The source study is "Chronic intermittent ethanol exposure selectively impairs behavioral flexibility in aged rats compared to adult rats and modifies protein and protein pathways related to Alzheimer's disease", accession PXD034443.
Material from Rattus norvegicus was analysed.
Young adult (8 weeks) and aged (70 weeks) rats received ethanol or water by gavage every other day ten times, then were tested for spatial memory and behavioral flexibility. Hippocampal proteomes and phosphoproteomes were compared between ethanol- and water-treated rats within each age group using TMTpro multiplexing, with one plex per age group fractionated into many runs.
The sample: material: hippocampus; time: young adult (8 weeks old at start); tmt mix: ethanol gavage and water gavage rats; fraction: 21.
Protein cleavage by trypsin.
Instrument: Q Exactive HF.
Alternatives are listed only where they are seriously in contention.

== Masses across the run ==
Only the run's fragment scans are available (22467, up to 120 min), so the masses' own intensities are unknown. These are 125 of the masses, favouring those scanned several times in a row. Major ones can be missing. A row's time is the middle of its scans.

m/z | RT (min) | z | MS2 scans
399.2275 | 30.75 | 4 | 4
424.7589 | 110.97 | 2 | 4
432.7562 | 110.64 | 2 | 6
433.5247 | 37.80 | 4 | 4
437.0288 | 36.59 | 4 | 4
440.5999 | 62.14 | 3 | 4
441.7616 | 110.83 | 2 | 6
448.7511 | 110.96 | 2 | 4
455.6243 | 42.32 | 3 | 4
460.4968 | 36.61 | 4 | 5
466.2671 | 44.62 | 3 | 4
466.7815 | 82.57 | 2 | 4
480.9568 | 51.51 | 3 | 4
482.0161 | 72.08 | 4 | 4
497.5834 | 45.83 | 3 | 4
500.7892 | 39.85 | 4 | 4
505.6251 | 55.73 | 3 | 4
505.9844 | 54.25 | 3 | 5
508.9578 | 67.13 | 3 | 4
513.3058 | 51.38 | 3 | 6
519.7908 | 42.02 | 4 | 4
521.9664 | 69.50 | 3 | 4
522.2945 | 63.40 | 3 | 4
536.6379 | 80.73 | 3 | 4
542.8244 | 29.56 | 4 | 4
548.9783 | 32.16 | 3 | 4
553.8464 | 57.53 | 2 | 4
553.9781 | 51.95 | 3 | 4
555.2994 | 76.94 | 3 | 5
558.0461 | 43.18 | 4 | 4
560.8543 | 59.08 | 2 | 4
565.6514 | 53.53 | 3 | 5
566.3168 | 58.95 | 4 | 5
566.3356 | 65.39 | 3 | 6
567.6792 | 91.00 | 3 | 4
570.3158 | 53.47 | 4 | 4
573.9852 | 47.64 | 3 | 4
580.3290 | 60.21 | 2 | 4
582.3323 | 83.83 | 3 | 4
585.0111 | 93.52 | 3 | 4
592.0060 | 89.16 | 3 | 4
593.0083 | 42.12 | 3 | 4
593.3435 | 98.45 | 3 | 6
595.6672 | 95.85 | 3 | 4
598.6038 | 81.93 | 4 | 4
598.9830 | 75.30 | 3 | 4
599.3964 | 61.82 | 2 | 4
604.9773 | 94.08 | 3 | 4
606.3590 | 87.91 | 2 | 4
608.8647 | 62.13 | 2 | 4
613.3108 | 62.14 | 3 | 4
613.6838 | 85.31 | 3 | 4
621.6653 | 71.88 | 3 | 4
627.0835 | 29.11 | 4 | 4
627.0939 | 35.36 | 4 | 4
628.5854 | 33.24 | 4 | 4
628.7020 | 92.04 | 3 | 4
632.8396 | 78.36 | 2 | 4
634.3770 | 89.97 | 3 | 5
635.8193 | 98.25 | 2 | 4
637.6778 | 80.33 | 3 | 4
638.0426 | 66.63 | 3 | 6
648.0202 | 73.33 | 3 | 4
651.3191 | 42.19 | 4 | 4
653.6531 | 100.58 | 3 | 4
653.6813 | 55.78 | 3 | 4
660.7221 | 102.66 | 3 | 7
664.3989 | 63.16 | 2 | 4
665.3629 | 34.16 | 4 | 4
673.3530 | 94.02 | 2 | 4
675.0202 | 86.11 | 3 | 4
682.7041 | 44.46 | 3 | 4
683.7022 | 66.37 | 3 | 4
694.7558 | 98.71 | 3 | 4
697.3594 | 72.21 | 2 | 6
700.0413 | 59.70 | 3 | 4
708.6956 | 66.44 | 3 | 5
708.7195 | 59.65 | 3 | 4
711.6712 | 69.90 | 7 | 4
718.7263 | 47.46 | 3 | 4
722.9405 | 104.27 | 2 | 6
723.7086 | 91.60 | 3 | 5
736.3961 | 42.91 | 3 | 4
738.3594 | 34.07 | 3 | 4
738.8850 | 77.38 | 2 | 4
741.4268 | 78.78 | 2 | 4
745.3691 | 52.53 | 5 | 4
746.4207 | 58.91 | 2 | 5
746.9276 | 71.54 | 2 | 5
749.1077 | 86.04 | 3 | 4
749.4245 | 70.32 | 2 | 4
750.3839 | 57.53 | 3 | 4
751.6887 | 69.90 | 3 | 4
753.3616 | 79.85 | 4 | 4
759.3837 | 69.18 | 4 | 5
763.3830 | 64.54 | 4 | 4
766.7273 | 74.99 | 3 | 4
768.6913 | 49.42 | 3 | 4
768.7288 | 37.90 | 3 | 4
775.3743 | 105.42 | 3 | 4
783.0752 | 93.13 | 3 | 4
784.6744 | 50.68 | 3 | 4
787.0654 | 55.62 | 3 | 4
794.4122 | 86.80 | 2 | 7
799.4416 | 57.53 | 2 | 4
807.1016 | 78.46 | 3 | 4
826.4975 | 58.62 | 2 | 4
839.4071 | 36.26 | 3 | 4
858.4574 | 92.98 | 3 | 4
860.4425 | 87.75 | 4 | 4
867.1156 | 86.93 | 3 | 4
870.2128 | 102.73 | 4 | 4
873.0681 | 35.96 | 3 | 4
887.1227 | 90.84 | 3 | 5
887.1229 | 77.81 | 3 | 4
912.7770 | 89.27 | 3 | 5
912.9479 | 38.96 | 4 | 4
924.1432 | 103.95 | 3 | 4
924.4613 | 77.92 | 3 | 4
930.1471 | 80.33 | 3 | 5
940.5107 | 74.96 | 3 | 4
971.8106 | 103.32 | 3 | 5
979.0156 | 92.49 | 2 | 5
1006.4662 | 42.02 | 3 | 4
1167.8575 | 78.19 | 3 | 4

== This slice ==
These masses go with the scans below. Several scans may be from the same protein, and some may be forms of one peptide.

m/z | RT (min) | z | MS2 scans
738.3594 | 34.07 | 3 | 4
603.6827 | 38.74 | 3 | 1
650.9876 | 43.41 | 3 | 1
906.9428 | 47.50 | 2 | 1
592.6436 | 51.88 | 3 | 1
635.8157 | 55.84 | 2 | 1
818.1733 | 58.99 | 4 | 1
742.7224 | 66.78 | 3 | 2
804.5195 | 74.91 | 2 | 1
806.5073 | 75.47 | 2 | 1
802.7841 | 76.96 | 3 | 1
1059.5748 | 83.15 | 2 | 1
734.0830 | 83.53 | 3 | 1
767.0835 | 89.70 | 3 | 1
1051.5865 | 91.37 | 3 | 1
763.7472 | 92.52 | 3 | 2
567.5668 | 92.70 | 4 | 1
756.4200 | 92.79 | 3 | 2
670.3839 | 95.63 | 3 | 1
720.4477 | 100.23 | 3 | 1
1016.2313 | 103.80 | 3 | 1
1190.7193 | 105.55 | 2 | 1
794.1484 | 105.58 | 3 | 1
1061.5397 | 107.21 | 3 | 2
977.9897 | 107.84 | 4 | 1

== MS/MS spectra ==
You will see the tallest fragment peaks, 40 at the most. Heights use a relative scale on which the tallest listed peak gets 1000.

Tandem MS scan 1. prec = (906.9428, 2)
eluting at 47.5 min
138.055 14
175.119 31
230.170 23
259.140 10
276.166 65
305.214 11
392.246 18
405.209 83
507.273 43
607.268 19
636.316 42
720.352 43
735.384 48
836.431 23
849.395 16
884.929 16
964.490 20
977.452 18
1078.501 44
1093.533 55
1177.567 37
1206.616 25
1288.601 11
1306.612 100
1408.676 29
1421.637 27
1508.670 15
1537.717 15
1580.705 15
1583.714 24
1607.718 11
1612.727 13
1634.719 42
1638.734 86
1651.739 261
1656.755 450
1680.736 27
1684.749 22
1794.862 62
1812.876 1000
Explained peaks: 175.119 y1+, 259.140 y2-NH3+, 276.166 y2+, 305.214 intact tag, 392.246 b1+, 405.209 y3+, 507.273 b2+, 607.268 y5+, 636.316 b3+, 720.352 y6+, 735.384 b4+, 836.431 b5+, 849.395 y7+, 964.490 b6+, 977.452 y8+, 1078.501 y9+, 1093.533 b7+, 1177.567 y10+, 1206.616 b8+, 1288.601 y11-H2O+, 1306.612 y11+, 1408.676 b10+, 1421.637 y12+, 1537.717 b11+, 1812.876 p+
Assignment: (+304.21)-SDEVTQEISDETR (very strong)
Protein: Mitogen-activated protein kinase kinase kinase kinase (Map4k5, D3ZHL6)

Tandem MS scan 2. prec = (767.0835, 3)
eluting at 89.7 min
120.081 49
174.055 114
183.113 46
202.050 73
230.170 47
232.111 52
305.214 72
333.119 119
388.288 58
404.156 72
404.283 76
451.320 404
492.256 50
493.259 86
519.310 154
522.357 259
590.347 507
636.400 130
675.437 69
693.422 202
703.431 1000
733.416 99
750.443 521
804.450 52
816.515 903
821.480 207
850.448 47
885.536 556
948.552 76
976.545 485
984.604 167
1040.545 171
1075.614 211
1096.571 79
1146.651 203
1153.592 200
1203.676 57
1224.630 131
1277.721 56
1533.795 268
Explained peaks: 305.214 intact tag, 333.119 internal-GGW(+31.99), 404.156 internal-AGGW(+31.99), 404.283 b1+, 451.320 y1+, 519.310 b2+, 522.357 y2+, 590.347 b3+, 636.400 y3+, 675.437 a4+, 693.422 y4+, 703.431 b4+, 733.416 y5-NH3+, 750.443 y5+, 804.450 y6-NH3+, 816.515 b5+, 821.480 y6+, 948.552 a6+, 976.545 b6+, 1075.614 b7+, 1096.571 y8+, 1146.651 b8+, 1153.592 y9+, 1203.676 b9+, 1224.630 y10+
Assignment: (+304.21)-VDAILC(+57.02)VAGGW(+31.99)AGGNAK(+304.21) (strong)
Protein: Dihydropteridine reductase (Qdpr, P11348)

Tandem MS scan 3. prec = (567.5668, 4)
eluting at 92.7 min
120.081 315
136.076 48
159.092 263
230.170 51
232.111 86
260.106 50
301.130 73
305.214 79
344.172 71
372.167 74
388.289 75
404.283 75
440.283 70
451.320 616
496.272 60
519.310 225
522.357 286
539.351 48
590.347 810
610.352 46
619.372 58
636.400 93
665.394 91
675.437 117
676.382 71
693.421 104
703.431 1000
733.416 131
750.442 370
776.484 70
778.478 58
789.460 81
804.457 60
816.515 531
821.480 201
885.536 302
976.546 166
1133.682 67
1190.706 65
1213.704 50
Against scan 2, the neutral mass is about 31.99 Da lighter. The peaks in common include scan 2's b5+, b6+, y1+, y2+, y3+, y4+, y5+ and y6+.
Explained peaks: 159.092 immonium W, 232.111 internal-C(+57.02)V-CO, 260.106 internal-C(+57.02)V, 301.130 internal-GGW, 305.214 intact tag, 372.167 internal-AGGW, 404.283 b1+, 451.320 y1+, 519.310 b2+, 522.357 y2+, 590.347 b3+, 619.372 y3-NH3+, 636.400 y3+, 675.437 a4+, 693.421 y4+, 703.431 b4+, 733.416 y5-NH3+, 750.442 y5+, 804.457 y6-NH3+, 816.515 b5+, 821.480 y6+, 976.546 b6+
Assignment: (+304.21)-VDAILC(+57.02)VAGGWAGGNAK(+304.21) (very strong)
Protein: Dihydropteridine reductase (Qdpr, P11348)

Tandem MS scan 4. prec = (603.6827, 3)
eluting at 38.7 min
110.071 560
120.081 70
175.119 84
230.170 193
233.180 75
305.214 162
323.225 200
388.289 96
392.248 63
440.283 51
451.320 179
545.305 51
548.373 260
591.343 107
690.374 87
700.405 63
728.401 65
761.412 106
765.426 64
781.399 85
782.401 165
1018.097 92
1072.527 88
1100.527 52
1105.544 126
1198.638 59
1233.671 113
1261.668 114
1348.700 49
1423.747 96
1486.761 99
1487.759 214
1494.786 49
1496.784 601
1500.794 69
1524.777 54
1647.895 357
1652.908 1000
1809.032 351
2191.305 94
Explained peaks: 120.081 immonium F, 305.214 intact tag, 451.320 y1+, 548.373 y2+, 765.426 y4+, 1072.527 y6+, 1233.671 a5+, 1261.668 b5+, 1809.032 p+
Assignment: (+304.21)-K(+304.21)C(+57.02)FGC(+57.02)PK(+304.21) (strong)
Protein: T-kininogen 2 (P08932)

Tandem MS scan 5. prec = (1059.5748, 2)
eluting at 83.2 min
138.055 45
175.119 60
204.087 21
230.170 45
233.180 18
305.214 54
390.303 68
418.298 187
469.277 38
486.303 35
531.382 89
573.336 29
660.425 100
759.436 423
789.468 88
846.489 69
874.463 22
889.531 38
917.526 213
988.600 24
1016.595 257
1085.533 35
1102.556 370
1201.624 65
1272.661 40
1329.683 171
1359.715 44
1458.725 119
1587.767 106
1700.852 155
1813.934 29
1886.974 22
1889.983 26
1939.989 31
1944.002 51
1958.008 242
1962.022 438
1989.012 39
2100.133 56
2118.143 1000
Explained peaks: 175.119 y1+, 305.214 intact tag, 390.303 a1+, 418.298 b1+, 469.277 y4-NH3+, 486.303 y4+, 531.382 b2+, 573.336 y5+, 660.425 b3+, 759.436 y7+, 789.468 b4+, 846.489 b5+, 874.463 y8+, 889.531 a6+, 917.526 b6+, 988.600 a7+, 1016.595 b7+, 1085.533 y10-NH3+, 1102.556 y10+, 1201.624 y11+, 1272.661 y12+, 1329.683 y13+, 1359.715 b10+, 1458.725 y14+, 1587.767 y15+, 1700.852 y16+, 2118.143 p+
Assignment: (+304.21)-LLEEGAVPMDSVSPTLR (very strong)
Protein: WD repeat and FYVE domain-containing protein 3 (Wdfy3, A0A8I6A7K7)

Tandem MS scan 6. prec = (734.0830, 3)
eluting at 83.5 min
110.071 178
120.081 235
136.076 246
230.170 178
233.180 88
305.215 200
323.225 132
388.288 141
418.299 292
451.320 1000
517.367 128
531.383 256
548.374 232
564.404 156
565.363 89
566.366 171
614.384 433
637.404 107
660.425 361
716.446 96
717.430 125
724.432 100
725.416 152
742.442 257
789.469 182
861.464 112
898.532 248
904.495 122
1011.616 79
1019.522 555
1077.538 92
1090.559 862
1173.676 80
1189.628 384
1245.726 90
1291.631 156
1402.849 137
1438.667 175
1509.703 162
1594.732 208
Explained peaks: 136.076 immonium Y, 305.215 intact tag, 418.299 b1+, 451.320 y1+, 531.383 b2+, 614.384 y2+, 660.425 b3+, 724.432 y3-H2O+, 725.416 y3-NH3+, 742.442 y3+, 789.469 b4+, 898.532 y5+, 904.495 b5+, 1011.616 y6+, 1019.522 b6+, 1090.559 b7+, 1189.628 b8+
Assignment: (+304.21)-LLEEDDAVIGVQYK(+304.21) (very strong)
Protein: Squalene monooxygenase (Sqle, P52020)

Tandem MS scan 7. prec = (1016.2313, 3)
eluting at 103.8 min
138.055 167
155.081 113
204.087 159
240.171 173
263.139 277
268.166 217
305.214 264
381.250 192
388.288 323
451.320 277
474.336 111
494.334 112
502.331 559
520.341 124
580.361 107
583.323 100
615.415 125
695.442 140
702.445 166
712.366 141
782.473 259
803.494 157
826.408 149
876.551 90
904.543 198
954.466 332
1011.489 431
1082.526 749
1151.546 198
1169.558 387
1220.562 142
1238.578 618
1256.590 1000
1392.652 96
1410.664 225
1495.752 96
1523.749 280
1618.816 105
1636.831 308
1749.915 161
Explained peaks: 155.081 internal-PG, 263.139 y2+, 268.166 internal-PGI, 305.214 intact tag, 381.250 internal-PGIL, 494.334 internal-PGILI, 502.331 internal-SK(+304.21)-H2O, 520.341 internal-SK(+304.21), 583.323 b2+, 695.442 y3+, 712.366 b3+, 782.473 y4+, 826.408 b4+, 954.466 b5+, 1011.489 b6+, 1082.526 b7+, 1151.546 b8-H2O+, 1169.558 b8+, 1238.578 b9-H2O+, 1256.590 b9+, 1392.652 b11-H2O+, 1410.664 b11+, 1495.752 a12+, 1523.749 b12+, 1618.816 b13-H2O+, 1636.831 b13+, 1749.915 b14+
Assignment: (+304.21)-FMENQGASSPGILILTTSLSK(+304.21)PF (very strong)
Protein: Rho guanine nucleotide exchange factor 6 (Arhgef6, Q5XXR3)

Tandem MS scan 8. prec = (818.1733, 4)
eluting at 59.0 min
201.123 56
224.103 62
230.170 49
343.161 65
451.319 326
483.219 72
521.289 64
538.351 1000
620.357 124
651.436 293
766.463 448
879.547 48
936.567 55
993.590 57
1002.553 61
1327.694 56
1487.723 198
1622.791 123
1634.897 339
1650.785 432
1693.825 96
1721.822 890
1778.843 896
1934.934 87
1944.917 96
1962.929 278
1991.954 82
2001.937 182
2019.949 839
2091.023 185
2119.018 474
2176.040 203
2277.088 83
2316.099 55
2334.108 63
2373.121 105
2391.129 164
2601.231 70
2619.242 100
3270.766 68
Explained peaks: 201.123 internal-IS, 343.161 internal-GGLD, 451.319 y1+, 521.289 b2+, 538.351 y2+, 620.357 b3+, 651.436 y3+, 766.463 y4+, 879.547 y5+, 936.567 y6+, 993.590 y7+, 1002.553 b6+, 1327.694 b9+, 1487.723 b10+, 1622.791 a11+, 1650.785 b11+, 1693.825 a12+, 1721.822 b12+, 1778.843 b13+, 1934.934 a15+, 1944.917 b15-H2O+, 1962.929 b15+, 1991.954 a16+, 2001.937 b16-H2O+, 2019.949 b16+, 2091.023 a17+, 2119.018 b17+, 2176.040 b18+, 2277.088 b19+, 2316.099 b20-H2O+, 2334.108 b20+, 2373.121 b21-H2O+, 2391.129 b21+, 2601.231 b23-H2O+, 2619.242 b23+
Assignment: (+304.21)-SEVPERPNNC(+57.02)YAGPSGVGTGGLDISK(+304.21) (very strong)
Protein: Proline-rich transmembrane protein 3 (Prrt3, D3ZWQ0)

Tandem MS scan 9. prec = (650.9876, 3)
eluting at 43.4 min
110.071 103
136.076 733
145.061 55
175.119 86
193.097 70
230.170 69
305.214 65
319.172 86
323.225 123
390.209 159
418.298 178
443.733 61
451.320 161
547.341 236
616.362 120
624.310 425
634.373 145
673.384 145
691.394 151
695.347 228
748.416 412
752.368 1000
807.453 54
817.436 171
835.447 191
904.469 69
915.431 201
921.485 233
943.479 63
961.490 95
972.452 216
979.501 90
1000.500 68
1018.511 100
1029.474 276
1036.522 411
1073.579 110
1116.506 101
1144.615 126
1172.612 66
Explained peaks: 136.076 immonium Y, 145.061 internal-SG, 175.119 y1+, 305.214 intact tag, 319.172 y3+, 390.209 y4+, 418.298 b1+, 547.341 b2+, 616.362 b3-H2O+, 624.310 y6+, 634.373 b3+, 673.384 b4-H2O+, 691.394 b4+, 695.347 y7+, 748.416 b5+, 752.368 y8+, 807.453 a6+, 817.436 b6-H2O+, 835.447 b6+, 904.469 b7-H2O+, 915.431 y9+, 961.490 b8-H2O+, 972.452 y10+, 979.501 b8+, 1018.511 b9-H2O+, 1029.474 y11+, 1036.522 b9+, 1116.506 y12+
Assignment: (+304.21)-LESGGSSGGYGAYAAGSR (very strong)
Protein: SH3 and multiple ankyrin repeat domains protein 1 (Shank1, Q9WV48)

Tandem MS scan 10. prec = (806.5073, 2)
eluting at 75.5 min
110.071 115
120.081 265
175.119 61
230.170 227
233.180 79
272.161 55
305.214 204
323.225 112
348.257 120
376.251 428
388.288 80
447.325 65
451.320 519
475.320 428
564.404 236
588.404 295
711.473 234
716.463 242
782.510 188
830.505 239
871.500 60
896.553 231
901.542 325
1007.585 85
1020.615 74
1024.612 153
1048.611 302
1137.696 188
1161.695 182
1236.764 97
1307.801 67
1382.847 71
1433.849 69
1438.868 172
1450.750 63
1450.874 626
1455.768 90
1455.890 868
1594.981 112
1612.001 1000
Explained peaks: 120.081 immonium F, 305.214 intact tag, 348.257 a1+, 376.251 b1+, 447.325 a2+, 451.320 y1+, 475.320 b2+, 564.404 y2+, 588.404 b3+, 711.473 y3+, 716.463 b4+, 782.510 y4+, 830.505 b5+, 896.553 y5+, 901.542 b6+, 1007.585 y6-NH3+, 1020.615 a7+, 1024.612 y6+, 1048.611 b7+, 1137.696 y7+, 1161.695 b8+, 1236.764 y8+, 1612.001 p+
Assignment: (+304.21)-AVLQNAFLK(+304.21) (very strong)
Protein: WD repeat and FYVE domain-containing protein 3 (Wdfy3, A0A8I6A7K7)

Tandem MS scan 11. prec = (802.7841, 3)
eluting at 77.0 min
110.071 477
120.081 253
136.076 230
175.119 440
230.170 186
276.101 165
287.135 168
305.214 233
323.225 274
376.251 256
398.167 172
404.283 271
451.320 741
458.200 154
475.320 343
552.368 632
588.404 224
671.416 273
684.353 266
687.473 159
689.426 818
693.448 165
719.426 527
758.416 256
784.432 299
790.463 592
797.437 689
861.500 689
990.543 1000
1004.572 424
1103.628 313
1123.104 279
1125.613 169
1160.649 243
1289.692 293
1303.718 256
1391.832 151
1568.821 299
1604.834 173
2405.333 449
Explained peaks: 110.071 immonium H, 305.214 intact tag, 404.283 b1+, 451.320 y1+, 552.368 y2+, 671.416 y3-H2O+, 689.426 y3+, 719.426 b4+, 790.463 b5+, 861.500 b6+, 990.543 b7+, 1004.572 y6+, 1103.628 b8+, 1160.649 b9+, 1289.692 b10+, 1303.718 y9+, 1604.834 b13+
Assignment: (+304.21)-VSLDAAELGEISDIHTK(+304.21) (very strong)
Protein: Serine/threonine-protein kinase TBK1 (Tbk1, D4A7D3)

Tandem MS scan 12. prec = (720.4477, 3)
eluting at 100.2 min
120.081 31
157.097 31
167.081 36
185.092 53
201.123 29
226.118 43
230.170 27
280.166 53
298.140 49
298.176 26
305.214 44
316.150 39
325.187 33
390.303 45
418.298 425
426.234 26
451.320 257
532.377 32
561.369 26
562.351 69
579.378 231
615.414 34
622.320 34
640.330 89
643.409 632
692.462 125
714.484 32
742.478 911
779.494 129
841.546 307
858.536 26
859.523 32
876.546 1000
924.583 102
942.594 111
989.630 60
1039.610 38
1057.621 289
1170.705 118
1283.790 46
Explained peaks: 157.097 internal-PS-CO, 167.081 internal-PS-H2O, 185.092 internal-PS, 201.123 internal-VT, 226.118 internal-PQ, 280.166 internal-LPS-H2O, 298.140 internal-VTD-H2O, 298.176 internal-LPS, 305.214 intact tag, 316.150 internal-VTD, 325.187 internal-PQV, 390.303 a1+, 418.298 b1+, 426.234 internal-PSLQ, 451.320 y1+, 561.369 y2-H2O+, 562.351 y2-NH3+, 579.378 y2+, 615.414 a3+, 640.330 internal-PQVVTD, 643.409 b3+, 692.462 y3+, 714.484 a4+, 742.478 b4+, 779.494 y4+, 841.546 b5+, 858.536 y5-H2O+, 859.523 y5-NH3+, 876.546 y5+, 924.583 b6-H2O+, 942.594 b6+, 989.630 y6+, 1039.610 b7-H2O+, 1057.621 b7+, 1170.705 b8+, 1283.790 b9+
Assignment: (+304.21)-IPQVVTDLLPSLQK(+304.21) (very strong)
Protein: RCG37902 (Lrrc8b, A6K5Q4)

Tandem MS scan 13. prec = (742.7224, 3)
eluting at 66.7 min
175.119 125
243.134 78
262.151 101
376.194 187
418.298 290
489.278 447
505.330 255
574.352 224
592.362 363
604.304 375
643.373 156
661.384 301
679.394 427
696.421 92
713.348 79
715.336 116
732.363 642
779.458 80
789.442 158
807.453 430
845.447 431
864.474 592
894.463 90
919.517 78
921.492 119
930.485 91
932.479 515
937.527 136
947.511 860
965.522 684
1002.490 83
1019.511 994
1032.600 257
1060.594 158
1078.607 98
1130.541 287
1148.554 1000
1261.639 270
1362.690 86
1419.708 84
Explained peaks: 175.119 y1+, 243.134 internal-IE, 262.151 y2+, 376.194 y3+, 418.298 b1+, 489.278 y4+, 505.330 b2+, 574.352 b3-H2O+, 592.362 b3+, 604.304 y5+, 661.384 b4-H2O+, 679.394 b4+, 715.336 y6-NH3+, 732.363 y6+, 779.458 a5+, 789.442 b5-H2O+, 807.453 b5+, 845.447 y7+, 864.474 b6+, 932.479 y8+, 937.527 a7+, 947.511 b7-H2O+, 965.522 b7+, 1002.490 y9-NH3+, 1019.511 y9+, 1060.594 b8-H2O+, 1078.607 b8+, 1130.541 y10-H2O+, 1148.554 y10+, 1261.639 y11+, 1362.690 y12+, 1419.708 y13+
Assignment: (+304.21)-LSSSQGTIESSLQDINSR (very strong)
Protein: Serine/threonine-protein kinase TBK1 (Tbk1, D4A7D3)

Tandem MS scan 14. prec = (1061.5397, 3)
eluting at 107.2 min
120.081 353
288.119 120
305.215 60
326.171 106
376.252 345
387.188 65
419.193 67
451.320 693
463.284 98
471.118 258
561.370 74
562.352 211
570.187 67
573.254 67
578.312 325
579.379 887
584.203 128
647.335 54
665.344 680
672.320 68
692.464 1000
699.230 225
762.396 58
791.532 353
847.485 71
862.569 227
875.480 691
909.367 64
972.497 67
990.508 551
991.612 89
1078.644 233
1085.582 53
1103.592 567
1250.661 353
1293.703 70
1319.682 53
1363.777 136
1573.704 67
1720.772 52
Explained peaks: 120.081 immonium F, 288.119 internal-SEA, 305.215 intact tag, 326.171 internal-PID, 376.252 b1+, 387.188 internal-SEAV, 419.193 internal-GDFV, 451.320 y1+, 463.284 b2+, 471.118 internal-FC(+47.98)GD, 561.370 y2-H2O+, 562.352 y2-NH3+, 578.312 b3+, 579.379 y2+, 647.335 b4-H2O+, 665.344 b4+, 692.464 y3+, 762.396 b5+, 791.532 y4+, 847.485 a6+, 862.569 y5+, 875.480 b6+, 972.497 b7-H2O+, 990.508 b7+, 991.612 y6+, 1078.644 y7+, 1085.582 b8-H2O+, 1103.592 b8+, 1250.661 b9+, 1363.777 y10+, 1573.704 b12+, 1720.772 b13+
Assignment: (+304.21)-ASDSPIDLFC(+47.98)GDFVGDISEAVIQK(+304.21) (strong)
Protein: Guanine deaminase (Gda, Q9WTT6)

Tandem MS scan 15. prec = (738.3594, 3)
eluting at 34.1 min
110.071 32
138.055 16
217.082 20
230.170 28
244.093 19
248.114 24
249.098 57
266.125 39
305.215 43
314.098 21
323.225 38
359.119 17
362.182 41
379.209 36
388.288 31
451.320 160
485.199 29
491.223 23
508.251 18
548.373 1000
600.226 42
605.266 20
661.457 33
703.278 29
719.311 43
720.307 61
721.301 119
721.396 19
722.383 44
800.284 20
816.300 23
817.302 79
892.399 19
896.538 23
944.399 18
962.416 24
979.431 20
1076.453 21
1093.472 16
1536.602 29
Explained peaks: no ion series assigned
Assignment: not identified

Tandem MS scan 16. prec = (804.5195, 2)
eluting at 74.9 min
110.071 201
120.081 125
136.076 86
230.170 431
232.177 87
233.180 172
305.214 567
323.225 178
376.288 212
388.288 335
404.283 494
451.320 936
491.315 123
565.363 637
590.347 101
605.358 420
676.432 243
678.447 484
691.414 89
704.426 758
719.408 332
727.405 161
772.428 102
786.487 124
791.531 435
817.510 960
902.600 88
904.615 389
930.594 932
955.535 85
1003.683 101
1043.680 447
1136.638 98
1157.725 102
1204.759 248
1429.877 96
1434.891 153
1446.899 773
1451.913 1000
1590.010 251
Explained peaks: 305.214 intact tag, 376.288 a1+, 404.283 b1+, 451.320 y1+, 491.315 b2+, 565.363 y2+, 605.358 b3+, 676.432 a4+, 678.447 y3+, 704.426 b4+, 791.531 y4+, 817.510 b5+, 902.600 a6+, 904.615 y5+, 930.594 b6+, 1003.683 y6+, 1043.680 b7+, 1157.725 b8+, 1204.759 y8+
Assignment: (+304.21)-VSNVLLINK(+304.21) (very strong)
Protein: Guanine deaminase (Gda, Q9WTT6)

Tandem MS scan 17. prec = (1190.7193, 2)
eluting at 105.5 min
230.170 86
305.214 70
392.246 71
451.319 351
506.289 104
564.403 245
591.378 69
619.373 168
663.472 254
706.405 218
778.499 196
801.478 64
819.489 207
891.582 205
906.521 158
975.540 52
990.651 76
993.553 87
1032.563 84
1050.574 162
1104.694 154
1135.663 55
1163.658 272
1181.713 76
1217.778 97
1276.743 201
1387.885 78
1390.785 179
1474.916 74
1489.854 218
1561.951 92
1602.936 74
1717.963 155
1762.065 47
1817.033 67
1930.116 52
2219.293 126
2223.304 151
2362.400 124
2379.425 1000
Explained peaks: 305.214 intact tag, 392.246 b1+, 451.319 y1+, 506.289 b2+, 564.403 y2+, 591.378 a3+, 619.373 b3+, 663.472 y3+, 706.405 b4+, 778.499 y4+, 801.478 b5-H2O+, 819.489 b5+, 891.582 y5+, 906.521 b6+, 975.540 b7-H2O+, 990.651 y6+, 993.553 b7+, 1032.563 b8-H2O+, 1050.574 b8+, 1104.694 y7+, 1135.663 a9+, 1163.658 b9+, 1181.713 p-H2O++, 1217.778 y8+, 1276.743 b10+, 1387.885 y10+, 1390.785 b11+, 1474.916 y11+, 1489.854 b12+, 1561.951 y12+, 1602.936 b13+, 1717.963 b14+, 1762.065 y14+, 1817.033 b15+, 1930.116 b16+
Assignment: (+304.21)-SNLSLSSGLLNVLDVLK(+304.21) (very strong)
Protein: Guanine deaminase (Gda, Q9WTT6)

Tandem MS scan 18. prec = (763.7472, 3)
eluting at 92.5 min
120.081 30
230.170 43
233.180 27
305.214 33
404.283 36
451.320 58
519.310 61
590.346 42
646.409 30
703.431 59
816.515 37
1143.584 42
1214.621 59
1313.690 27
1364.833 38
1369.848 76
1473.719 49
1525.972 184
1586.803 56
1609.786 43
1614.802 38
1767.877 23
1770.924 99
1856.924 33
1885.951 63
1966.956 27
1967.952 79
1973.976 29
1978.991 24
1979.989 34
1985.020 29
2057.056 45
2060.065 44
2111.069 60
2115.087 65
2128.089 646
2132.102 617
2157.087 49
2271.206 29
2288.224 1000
Explained peaks: no ion series assigned
Assignment: no confident match

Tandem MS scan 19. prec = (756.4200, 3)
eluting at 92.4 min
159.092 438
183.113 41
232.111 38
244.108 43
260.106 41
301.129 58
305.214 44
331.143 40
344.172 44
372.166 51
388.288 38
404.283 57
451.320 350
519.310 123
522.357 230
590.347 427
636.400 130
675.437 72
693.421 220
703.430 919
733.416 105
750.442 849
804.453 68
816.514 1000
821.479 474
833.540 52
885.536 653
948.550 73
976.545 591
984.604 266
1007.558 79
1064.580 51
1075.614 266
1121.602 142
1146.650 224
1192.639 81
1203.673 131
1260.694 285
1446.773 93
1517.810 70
The same neutral mass as scan 3, in a different charge state and at about the same time. The peaks in common include that scan's b5+, b6+, y1+, y2+, y3+, y4+, y5+ and y6+.
Explained peaks: 159.092 immonium W, 232.111 internal-C(+57.02)V-CO, 244.108 internal-GW, 260.106 internal-C(+57.02)V, 301.129 internal-GGW, 305.214 intact tag, 331.143 internal-C(+57.02)VA, 372.166 internal-AGGW, 404.283 b1+, 451.320 y1+, 519.310 b2+, 522.357 y2+, 590.347 b3+, 636.400 y3+, 675.437 a4+, 693.421 y4+, 703.430 b4+, 733.416 y5-NH3+, 750.442 y5+, 804.453 y6-NH3+, 816.514 b5+, 821.479 y6+, 948.550 a6+, 976.545 b6+, 1007.558 y7+, 1064.580 y8+, 1075.614 b7+, 1121.602 y9+, 1146.650 b8+, 1192.639 y10+, 1203.673 b9+, 1260.694 b10+, 1446.773 b11+, 1517.810 b12+
Assignment: (+304.21)-VDAILC(+57.02)VAGGWAGGNAK(+304.21) (very strong)
Protein: Dihydropteridine reductase (Qdpr, P11348)

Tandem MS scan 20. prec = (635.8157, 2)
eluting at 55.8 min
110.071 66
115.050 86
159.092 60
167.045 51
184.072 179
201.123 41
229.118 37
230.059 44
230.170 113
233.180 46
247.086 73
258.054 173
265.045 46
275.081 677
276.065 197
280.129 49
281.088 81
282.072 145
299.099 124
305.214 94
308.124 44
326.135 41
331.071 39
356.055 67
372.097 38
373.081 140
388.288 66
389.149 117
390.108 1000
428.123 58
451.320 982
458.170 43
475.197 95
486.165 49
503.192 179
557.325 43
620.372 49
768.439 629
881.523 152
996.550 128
Explained peaks: 159.092 immonium W, 201.123 internal-DL-CO, 229.118 internal-DL, 247.086 a2+, 258.054 b2-NH3+, 275.081 b2+, 276.065 internal-C(+57.02)D, 305.214 intact tag, 372.097 b3-H2O+, 373.081 b3-NH3+, 389.149 internal-C(+57.02)DL, 390.108 b3+, 451.320 y1+, 475.197 a4+, 486.165 b4-NH3+, 503.192 b4+, 620.372 y2-NH3+, 768.439 y3+, 881.523 y4+, 996.550 y5+
Assignment: NC(+57.02)DLMWK(+304.21) (strong)
Protein: Dihydropteridine reductase (Qdpr, P11348)

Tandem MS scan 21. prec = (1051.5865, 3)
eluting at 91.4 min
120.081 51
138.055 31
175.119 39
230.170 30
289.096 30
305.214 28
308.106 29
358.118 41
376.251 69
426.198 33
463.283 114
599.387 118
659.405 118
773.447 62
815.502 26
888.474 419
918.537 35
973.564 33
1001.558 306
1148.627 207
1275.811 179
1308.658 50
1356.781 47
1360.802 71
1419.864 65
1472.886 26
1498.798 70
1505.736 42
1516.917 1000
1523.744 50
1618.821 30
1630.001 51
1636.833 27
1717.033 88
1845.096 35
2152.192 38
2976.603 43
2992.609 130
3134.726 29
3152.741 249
Explained peaks: 120.081 immonium F, 175.119 y1+, 289.096 internal-C(+57.02)Q, 305.214 intact tag, 308.106 internal-FC(+57.02), 376.251 b1+, 426.198 internal-PVND, 463.283 b2+, 599.387 y5+, 659.405 b4+, 773.447 b5+, 815.502 y12++, 888.474 b6+, 918.537 internal-PGSPFK(+304.21), 973.564 a7+, 1001.558 b7+, 1148.627 b8+, 1275.811 y8+, 1308.658 b9+, 1419.864 y10+, 1505.736 b11-H2O+, 1516.917 y11+, 1523.744 b11+, 1618.821 b12-H2O+, 1630.001 y12+, 1636.833 b12+, 1717.033 y13+, 1845.096 y14+, 2152.192 y16+, 3152.741 p+
Assignment: (+304.21)-ASPVNDIFC(+57.02)QSLPGSPFK(+304.21)PLTLR (very strong)
Protein: Endoplasmic reticulum lectin (Erlec1, A6JQD3)

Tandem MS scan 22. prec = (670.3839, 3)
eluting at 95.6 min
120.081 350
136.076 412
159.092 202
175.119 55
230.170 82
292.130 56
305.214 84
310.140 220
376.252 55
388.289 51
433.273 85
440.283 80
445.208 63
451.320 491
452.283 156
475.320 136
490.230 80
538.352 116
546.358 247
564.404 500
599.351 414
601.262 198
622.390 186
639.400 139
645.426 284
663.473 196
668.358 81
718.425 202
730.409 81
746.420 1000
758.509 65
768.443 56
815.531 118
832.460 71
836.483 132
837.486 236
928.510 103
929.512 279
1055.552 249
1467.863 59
Explained peaks: 120.081 immonium F, 136.076 immonium Y, 292.130 internal-YQ, 305.214 intact tag, 310.140 internal-PPD, 451.320 y1+, 452.283 b1+, 564.404 y2+, 599.351 b2+, 601.262 internal-PPDYQ, 663.473 y3+, 718.425 a3+, 746.420 b3+, 1055.552 b6+
Assignment: (+304.21)-FFFPPDYQVLK(+304.21) (very strong)
Protein: Bridge-like lipid transfer protein family member 1 (Bltp1, F1LVK0)
Another precursor seems to contribute: (+304.21)-AVFVDLEPTVIDEVR, charge 3, m/z 669.38; its peaks: 175.119 y1+, 475.320 b2+, 622.390 b3+, 730.409 y6+, 836.483 b5+, 928.510 y8+

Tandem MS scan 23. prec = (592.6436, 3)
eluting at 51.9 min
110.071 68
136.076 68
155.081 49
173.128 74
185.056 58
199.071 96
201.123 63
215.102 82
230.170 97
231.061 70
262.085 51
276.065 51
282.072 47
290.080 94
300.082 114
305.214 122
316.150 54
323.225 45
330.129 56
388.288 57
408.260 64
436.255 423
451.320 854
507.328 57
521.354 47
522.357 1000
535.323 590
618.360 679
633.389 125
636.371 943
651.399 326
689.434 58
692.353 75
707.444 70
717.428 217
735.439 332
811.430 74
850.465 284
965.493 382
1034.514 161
Explained peaks: 173.128 internal-VT-CO, 201.123 internal-VT, 215.102 internal-VN(+0.98), 231.061 internal-N(+0.98)D, 262.085 internal-C(+57.02)E-CO, 276.065 internal-DC(+57.02), 290.080 internal-C(+57.02)E, 305.214 intact tag, 316.150 internal-TVN(+0.98), 330.129 internal-VN(+0.98)D, 408.260 a1+, 436.255 b1+, 451.320 y1+, 507.328 a2+, 522.357 y2+, 535.323 b2+, 618.360 b3-H2O+, 633.389 y3-H2O+, 636.371 b3+, 651.399 y3+, 707.444 a4+, 717.428 b4-H2O+, 735.439 b4+, 811.430 y4+, 850.465 b5+, 965.493 b6+
Assignment: (+304.21)-MVTVN(+0.98)DC(+57.02)EAK(+304.21) (very strong)
Protein: Sodium- and chloride-dependent GABA transporter 3 (Slc6a11, P31647)

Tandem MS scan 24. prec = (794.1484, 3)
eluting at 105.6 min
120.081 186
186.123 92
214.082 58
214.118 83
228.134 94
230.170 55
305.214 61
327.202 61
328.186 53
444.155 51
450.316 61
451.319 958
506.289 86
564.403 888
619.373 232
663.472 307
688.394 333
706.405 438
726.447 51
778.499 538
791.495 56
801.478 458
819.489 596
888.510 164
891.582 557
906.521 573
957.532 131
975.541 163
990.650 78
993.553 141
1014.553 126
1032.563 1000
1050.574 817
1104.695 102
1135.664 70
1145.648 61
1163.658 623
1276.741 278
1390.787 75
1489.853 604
Same neutral mass as scan 17, at another charge and at about the same time. Recurring here: that scan's b12+, y1+, y2+, y3+, y4+, y5+, y6+ and y7+.
Explained peaks: 186.123 internal-NV-CO, 214.118 internal-NV, 228.134 internal-NL, 305.214 intact tag, 327.202 internal-LNV, 328.186 internal-VLD, 451.319 y1+, 506.289 b2+, 564.403 y2+, 619.373 b3+, 663.472 y3+, 688.394 b4-H2O+, 706.405 b4+, 778.499 y4+, 791.495 a5+, 801.478 b5-H2O+, 819.489 b5+, 888.510 b6-H2O+, 891.582 y5+, 906.521 b6+, 975.541 b7-H2O+, 990.650 y6+, 993.553 b7+, 1032.563 b8-H2O+, 1050.574 b8+, 1104.695 y7+, 1135.664 a9+, 1145.648 b9-H2O+, 1163.658 b9+, 1276.741 b10+, 1390.787 b11+, 1489.853 b12+
Assignment: (+304.21)-SNLSLSSGLLNVLDVLK(+304.21) (very strong)
Protein: Guanine deaminase (Gda, Q9WTT6)

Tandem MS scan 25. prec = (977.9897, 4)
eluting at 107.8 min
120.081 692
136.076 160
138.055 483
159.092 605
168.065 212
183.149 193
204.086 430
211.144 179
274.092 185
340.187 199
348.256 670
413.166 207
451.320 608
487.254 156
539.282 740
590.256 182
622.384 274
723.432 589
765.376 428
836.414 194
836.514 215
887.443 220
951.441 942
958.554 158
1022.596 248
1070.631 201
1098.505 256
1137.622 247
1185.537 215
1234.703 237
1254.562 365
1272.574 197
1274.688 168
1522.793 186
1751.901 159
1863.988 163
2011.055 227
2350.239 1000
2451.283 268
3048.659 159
Explained peaks: 120.081 immonium F, 159.092 immonium W, 183.149 internal-PL-CO, 211.144 internal-PL, 340.187 internal-PLE, 413.166 internal-PEAD, 451.320 y1+, 487.254 internal-PLEF, 539.282 b2+, 622.384 y3+, 723.432 y4+, 765.376 b4+, 836.414 b5+, 836.514 y5+, 887.443 b6-CH4SO+, 951.441 b6+, 1022.596 y6+, 1098.505 b7+, 1137.622 y7+, 1185.537 b8+, 1254.562 b9-H2O+, 1272.574 b9+, 1274.688 y8+, 1522.793 y10+, 1863.988 y13+, 2011.055 y14+, 2350.239 y17+, 2451.283 y18+
Assignment: (+304.21)-SM(+15.99)PEADFSSWTPLEFLVETFHDWITGNK(+304.21) (very strong)
Protein: Dihydropteridine reductase (Qdpr, P11348)

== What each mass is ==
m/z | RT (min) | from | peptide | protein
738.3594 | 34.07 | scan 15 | unknown | -
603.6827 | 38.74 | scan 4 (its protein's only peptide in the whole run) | (+304.21)-K(+304.21)C(+57.02)FGC(+57.02)PK(+304.21) | T-kininogen 2 (P08932) (rests on one peptide)
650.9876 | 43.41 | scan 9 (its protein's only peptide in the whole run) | (+304.21)-LESGGSSGGYGAYAAGSR | Shank1 (rests on one peptide)
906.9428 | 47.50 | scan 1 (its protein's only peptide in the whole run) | (+304.21)-SDEVTQEISDETR | Map4k5 (rests on one peptide)
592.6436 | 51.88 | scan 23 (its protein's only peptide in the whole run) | (+304.21)-MVTVN(+0.98)DC(+57.02)EAK(+304.21) | Slc6a11 (rests on one peptide)
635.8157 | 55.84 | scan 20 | NC(+57.02)DLMWK(+304.21) | Qdpr
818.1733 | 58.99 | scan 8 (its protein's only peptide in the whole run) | (+304.21)-SEVPERPNNC(+57.02)YAGPSGVGTGGLDISK(+304.21) | Prrt3 (rests on one peptide)
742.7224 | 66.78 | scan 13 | (+304.21)-LSSSQGTIESSLQDINSR | Tbk1
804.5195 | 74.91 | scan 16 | (+304.21)-VSNVLLINK(+304.21) | Gda
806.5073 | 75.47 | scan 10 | (+304.21)-AVLQNAFLK(+304.21) | Wdfy3
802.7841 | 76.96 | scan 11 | (+304.21)-VSLDAAELGEISDIHTK(+304.21) | Tbk1
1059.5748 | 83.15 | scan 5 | (+304.21)-LLEEGAVPMDSVSPTLR | Wdfy3
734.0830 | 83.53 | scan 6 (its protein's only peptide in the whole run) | (+304.21)-LLEEDDAVIGVQYK(+304.21) | Sqle (rests on one peptide)
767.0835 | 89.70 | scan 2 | (+304.21)-VDAILC(+57.02)VAGGW(+31.99)AGGNAK(+304.21) | Qdpr
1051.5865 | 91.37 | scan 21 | (+304.21)-ASPVNDIFC(+57.02)QSLPGSPFK(+304.21)PLTLR | Erlec1
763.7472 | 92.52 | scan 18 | unknown | -
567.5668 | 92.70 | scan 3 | (+304.21)-VDAILC(+57.02)VAGGWAGGNAK(+304.21) | Qdpr
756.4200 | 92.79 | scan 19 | (+304.21)-VDAILC(+57.02)VAGGWAGGNAK(+304.21) | Qdpr
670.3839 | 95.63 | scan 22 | (+304.21)-FFFPPDYQVLK(+304.21) | Bltp1
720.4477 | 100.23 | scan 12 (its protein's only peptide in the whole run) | (+304.21)-IPQVVTDLLPSLQK(+304.21) | Lrrc8b (rests on one peptide)
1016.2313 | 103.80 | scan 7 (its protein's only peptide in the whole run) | (+304.21)-FMENQGASSPGILILTTSLSK(+304.21)PF | Arhgef6 (rests on one peptide)
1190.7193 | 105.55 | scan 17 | (+304.21)-SNLSLSSGLLNVLDVLK(+304.21) | Gda
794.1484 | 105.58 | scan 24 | (+304.21)-SNLSLSSGLLNVLDVLK(+304.21) | Gda
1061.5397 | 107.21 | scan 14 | (+304.21)-ASDSPIDLFC(+47.98)GDFVGDISEAVIQK(+304.21) | Gda
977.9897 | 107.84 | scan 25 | (+304.21)-SM(+15.99)PEADFSSWTPLEFLVETFHDWITGNK(+304.21) | Qdpr

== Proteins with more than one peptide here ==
- Scans 2, 3, 19, 20 and 25: 3 peptides of Dihydropteridine reductase (Qdpr, P11348). These scans cover residues 77-93, 100-106 and 190-217 of its 241 residues.
- Scans 5 and 10: 2 peptides of WD repeat and FYVE domain-containing protein 3 (Wdfy3, A0A8I6A7K7). These scans cover residues 385-393 and 747-763 of its 3525 residues.
- Scans 11 and 13: 2 peptides of Serine/threonine-protein kinase TBK1 (Tbk1, D4A7D3). These scans cover residues 488-504 and 508-525 of its 729 residues.
- Scans 14, 16, 17 and 24: 3 peptides of Guanine deaminase (Gda, Q9WTT6). These scans cover residues 304-320, 349-357 and 404-427 of its 454 residues.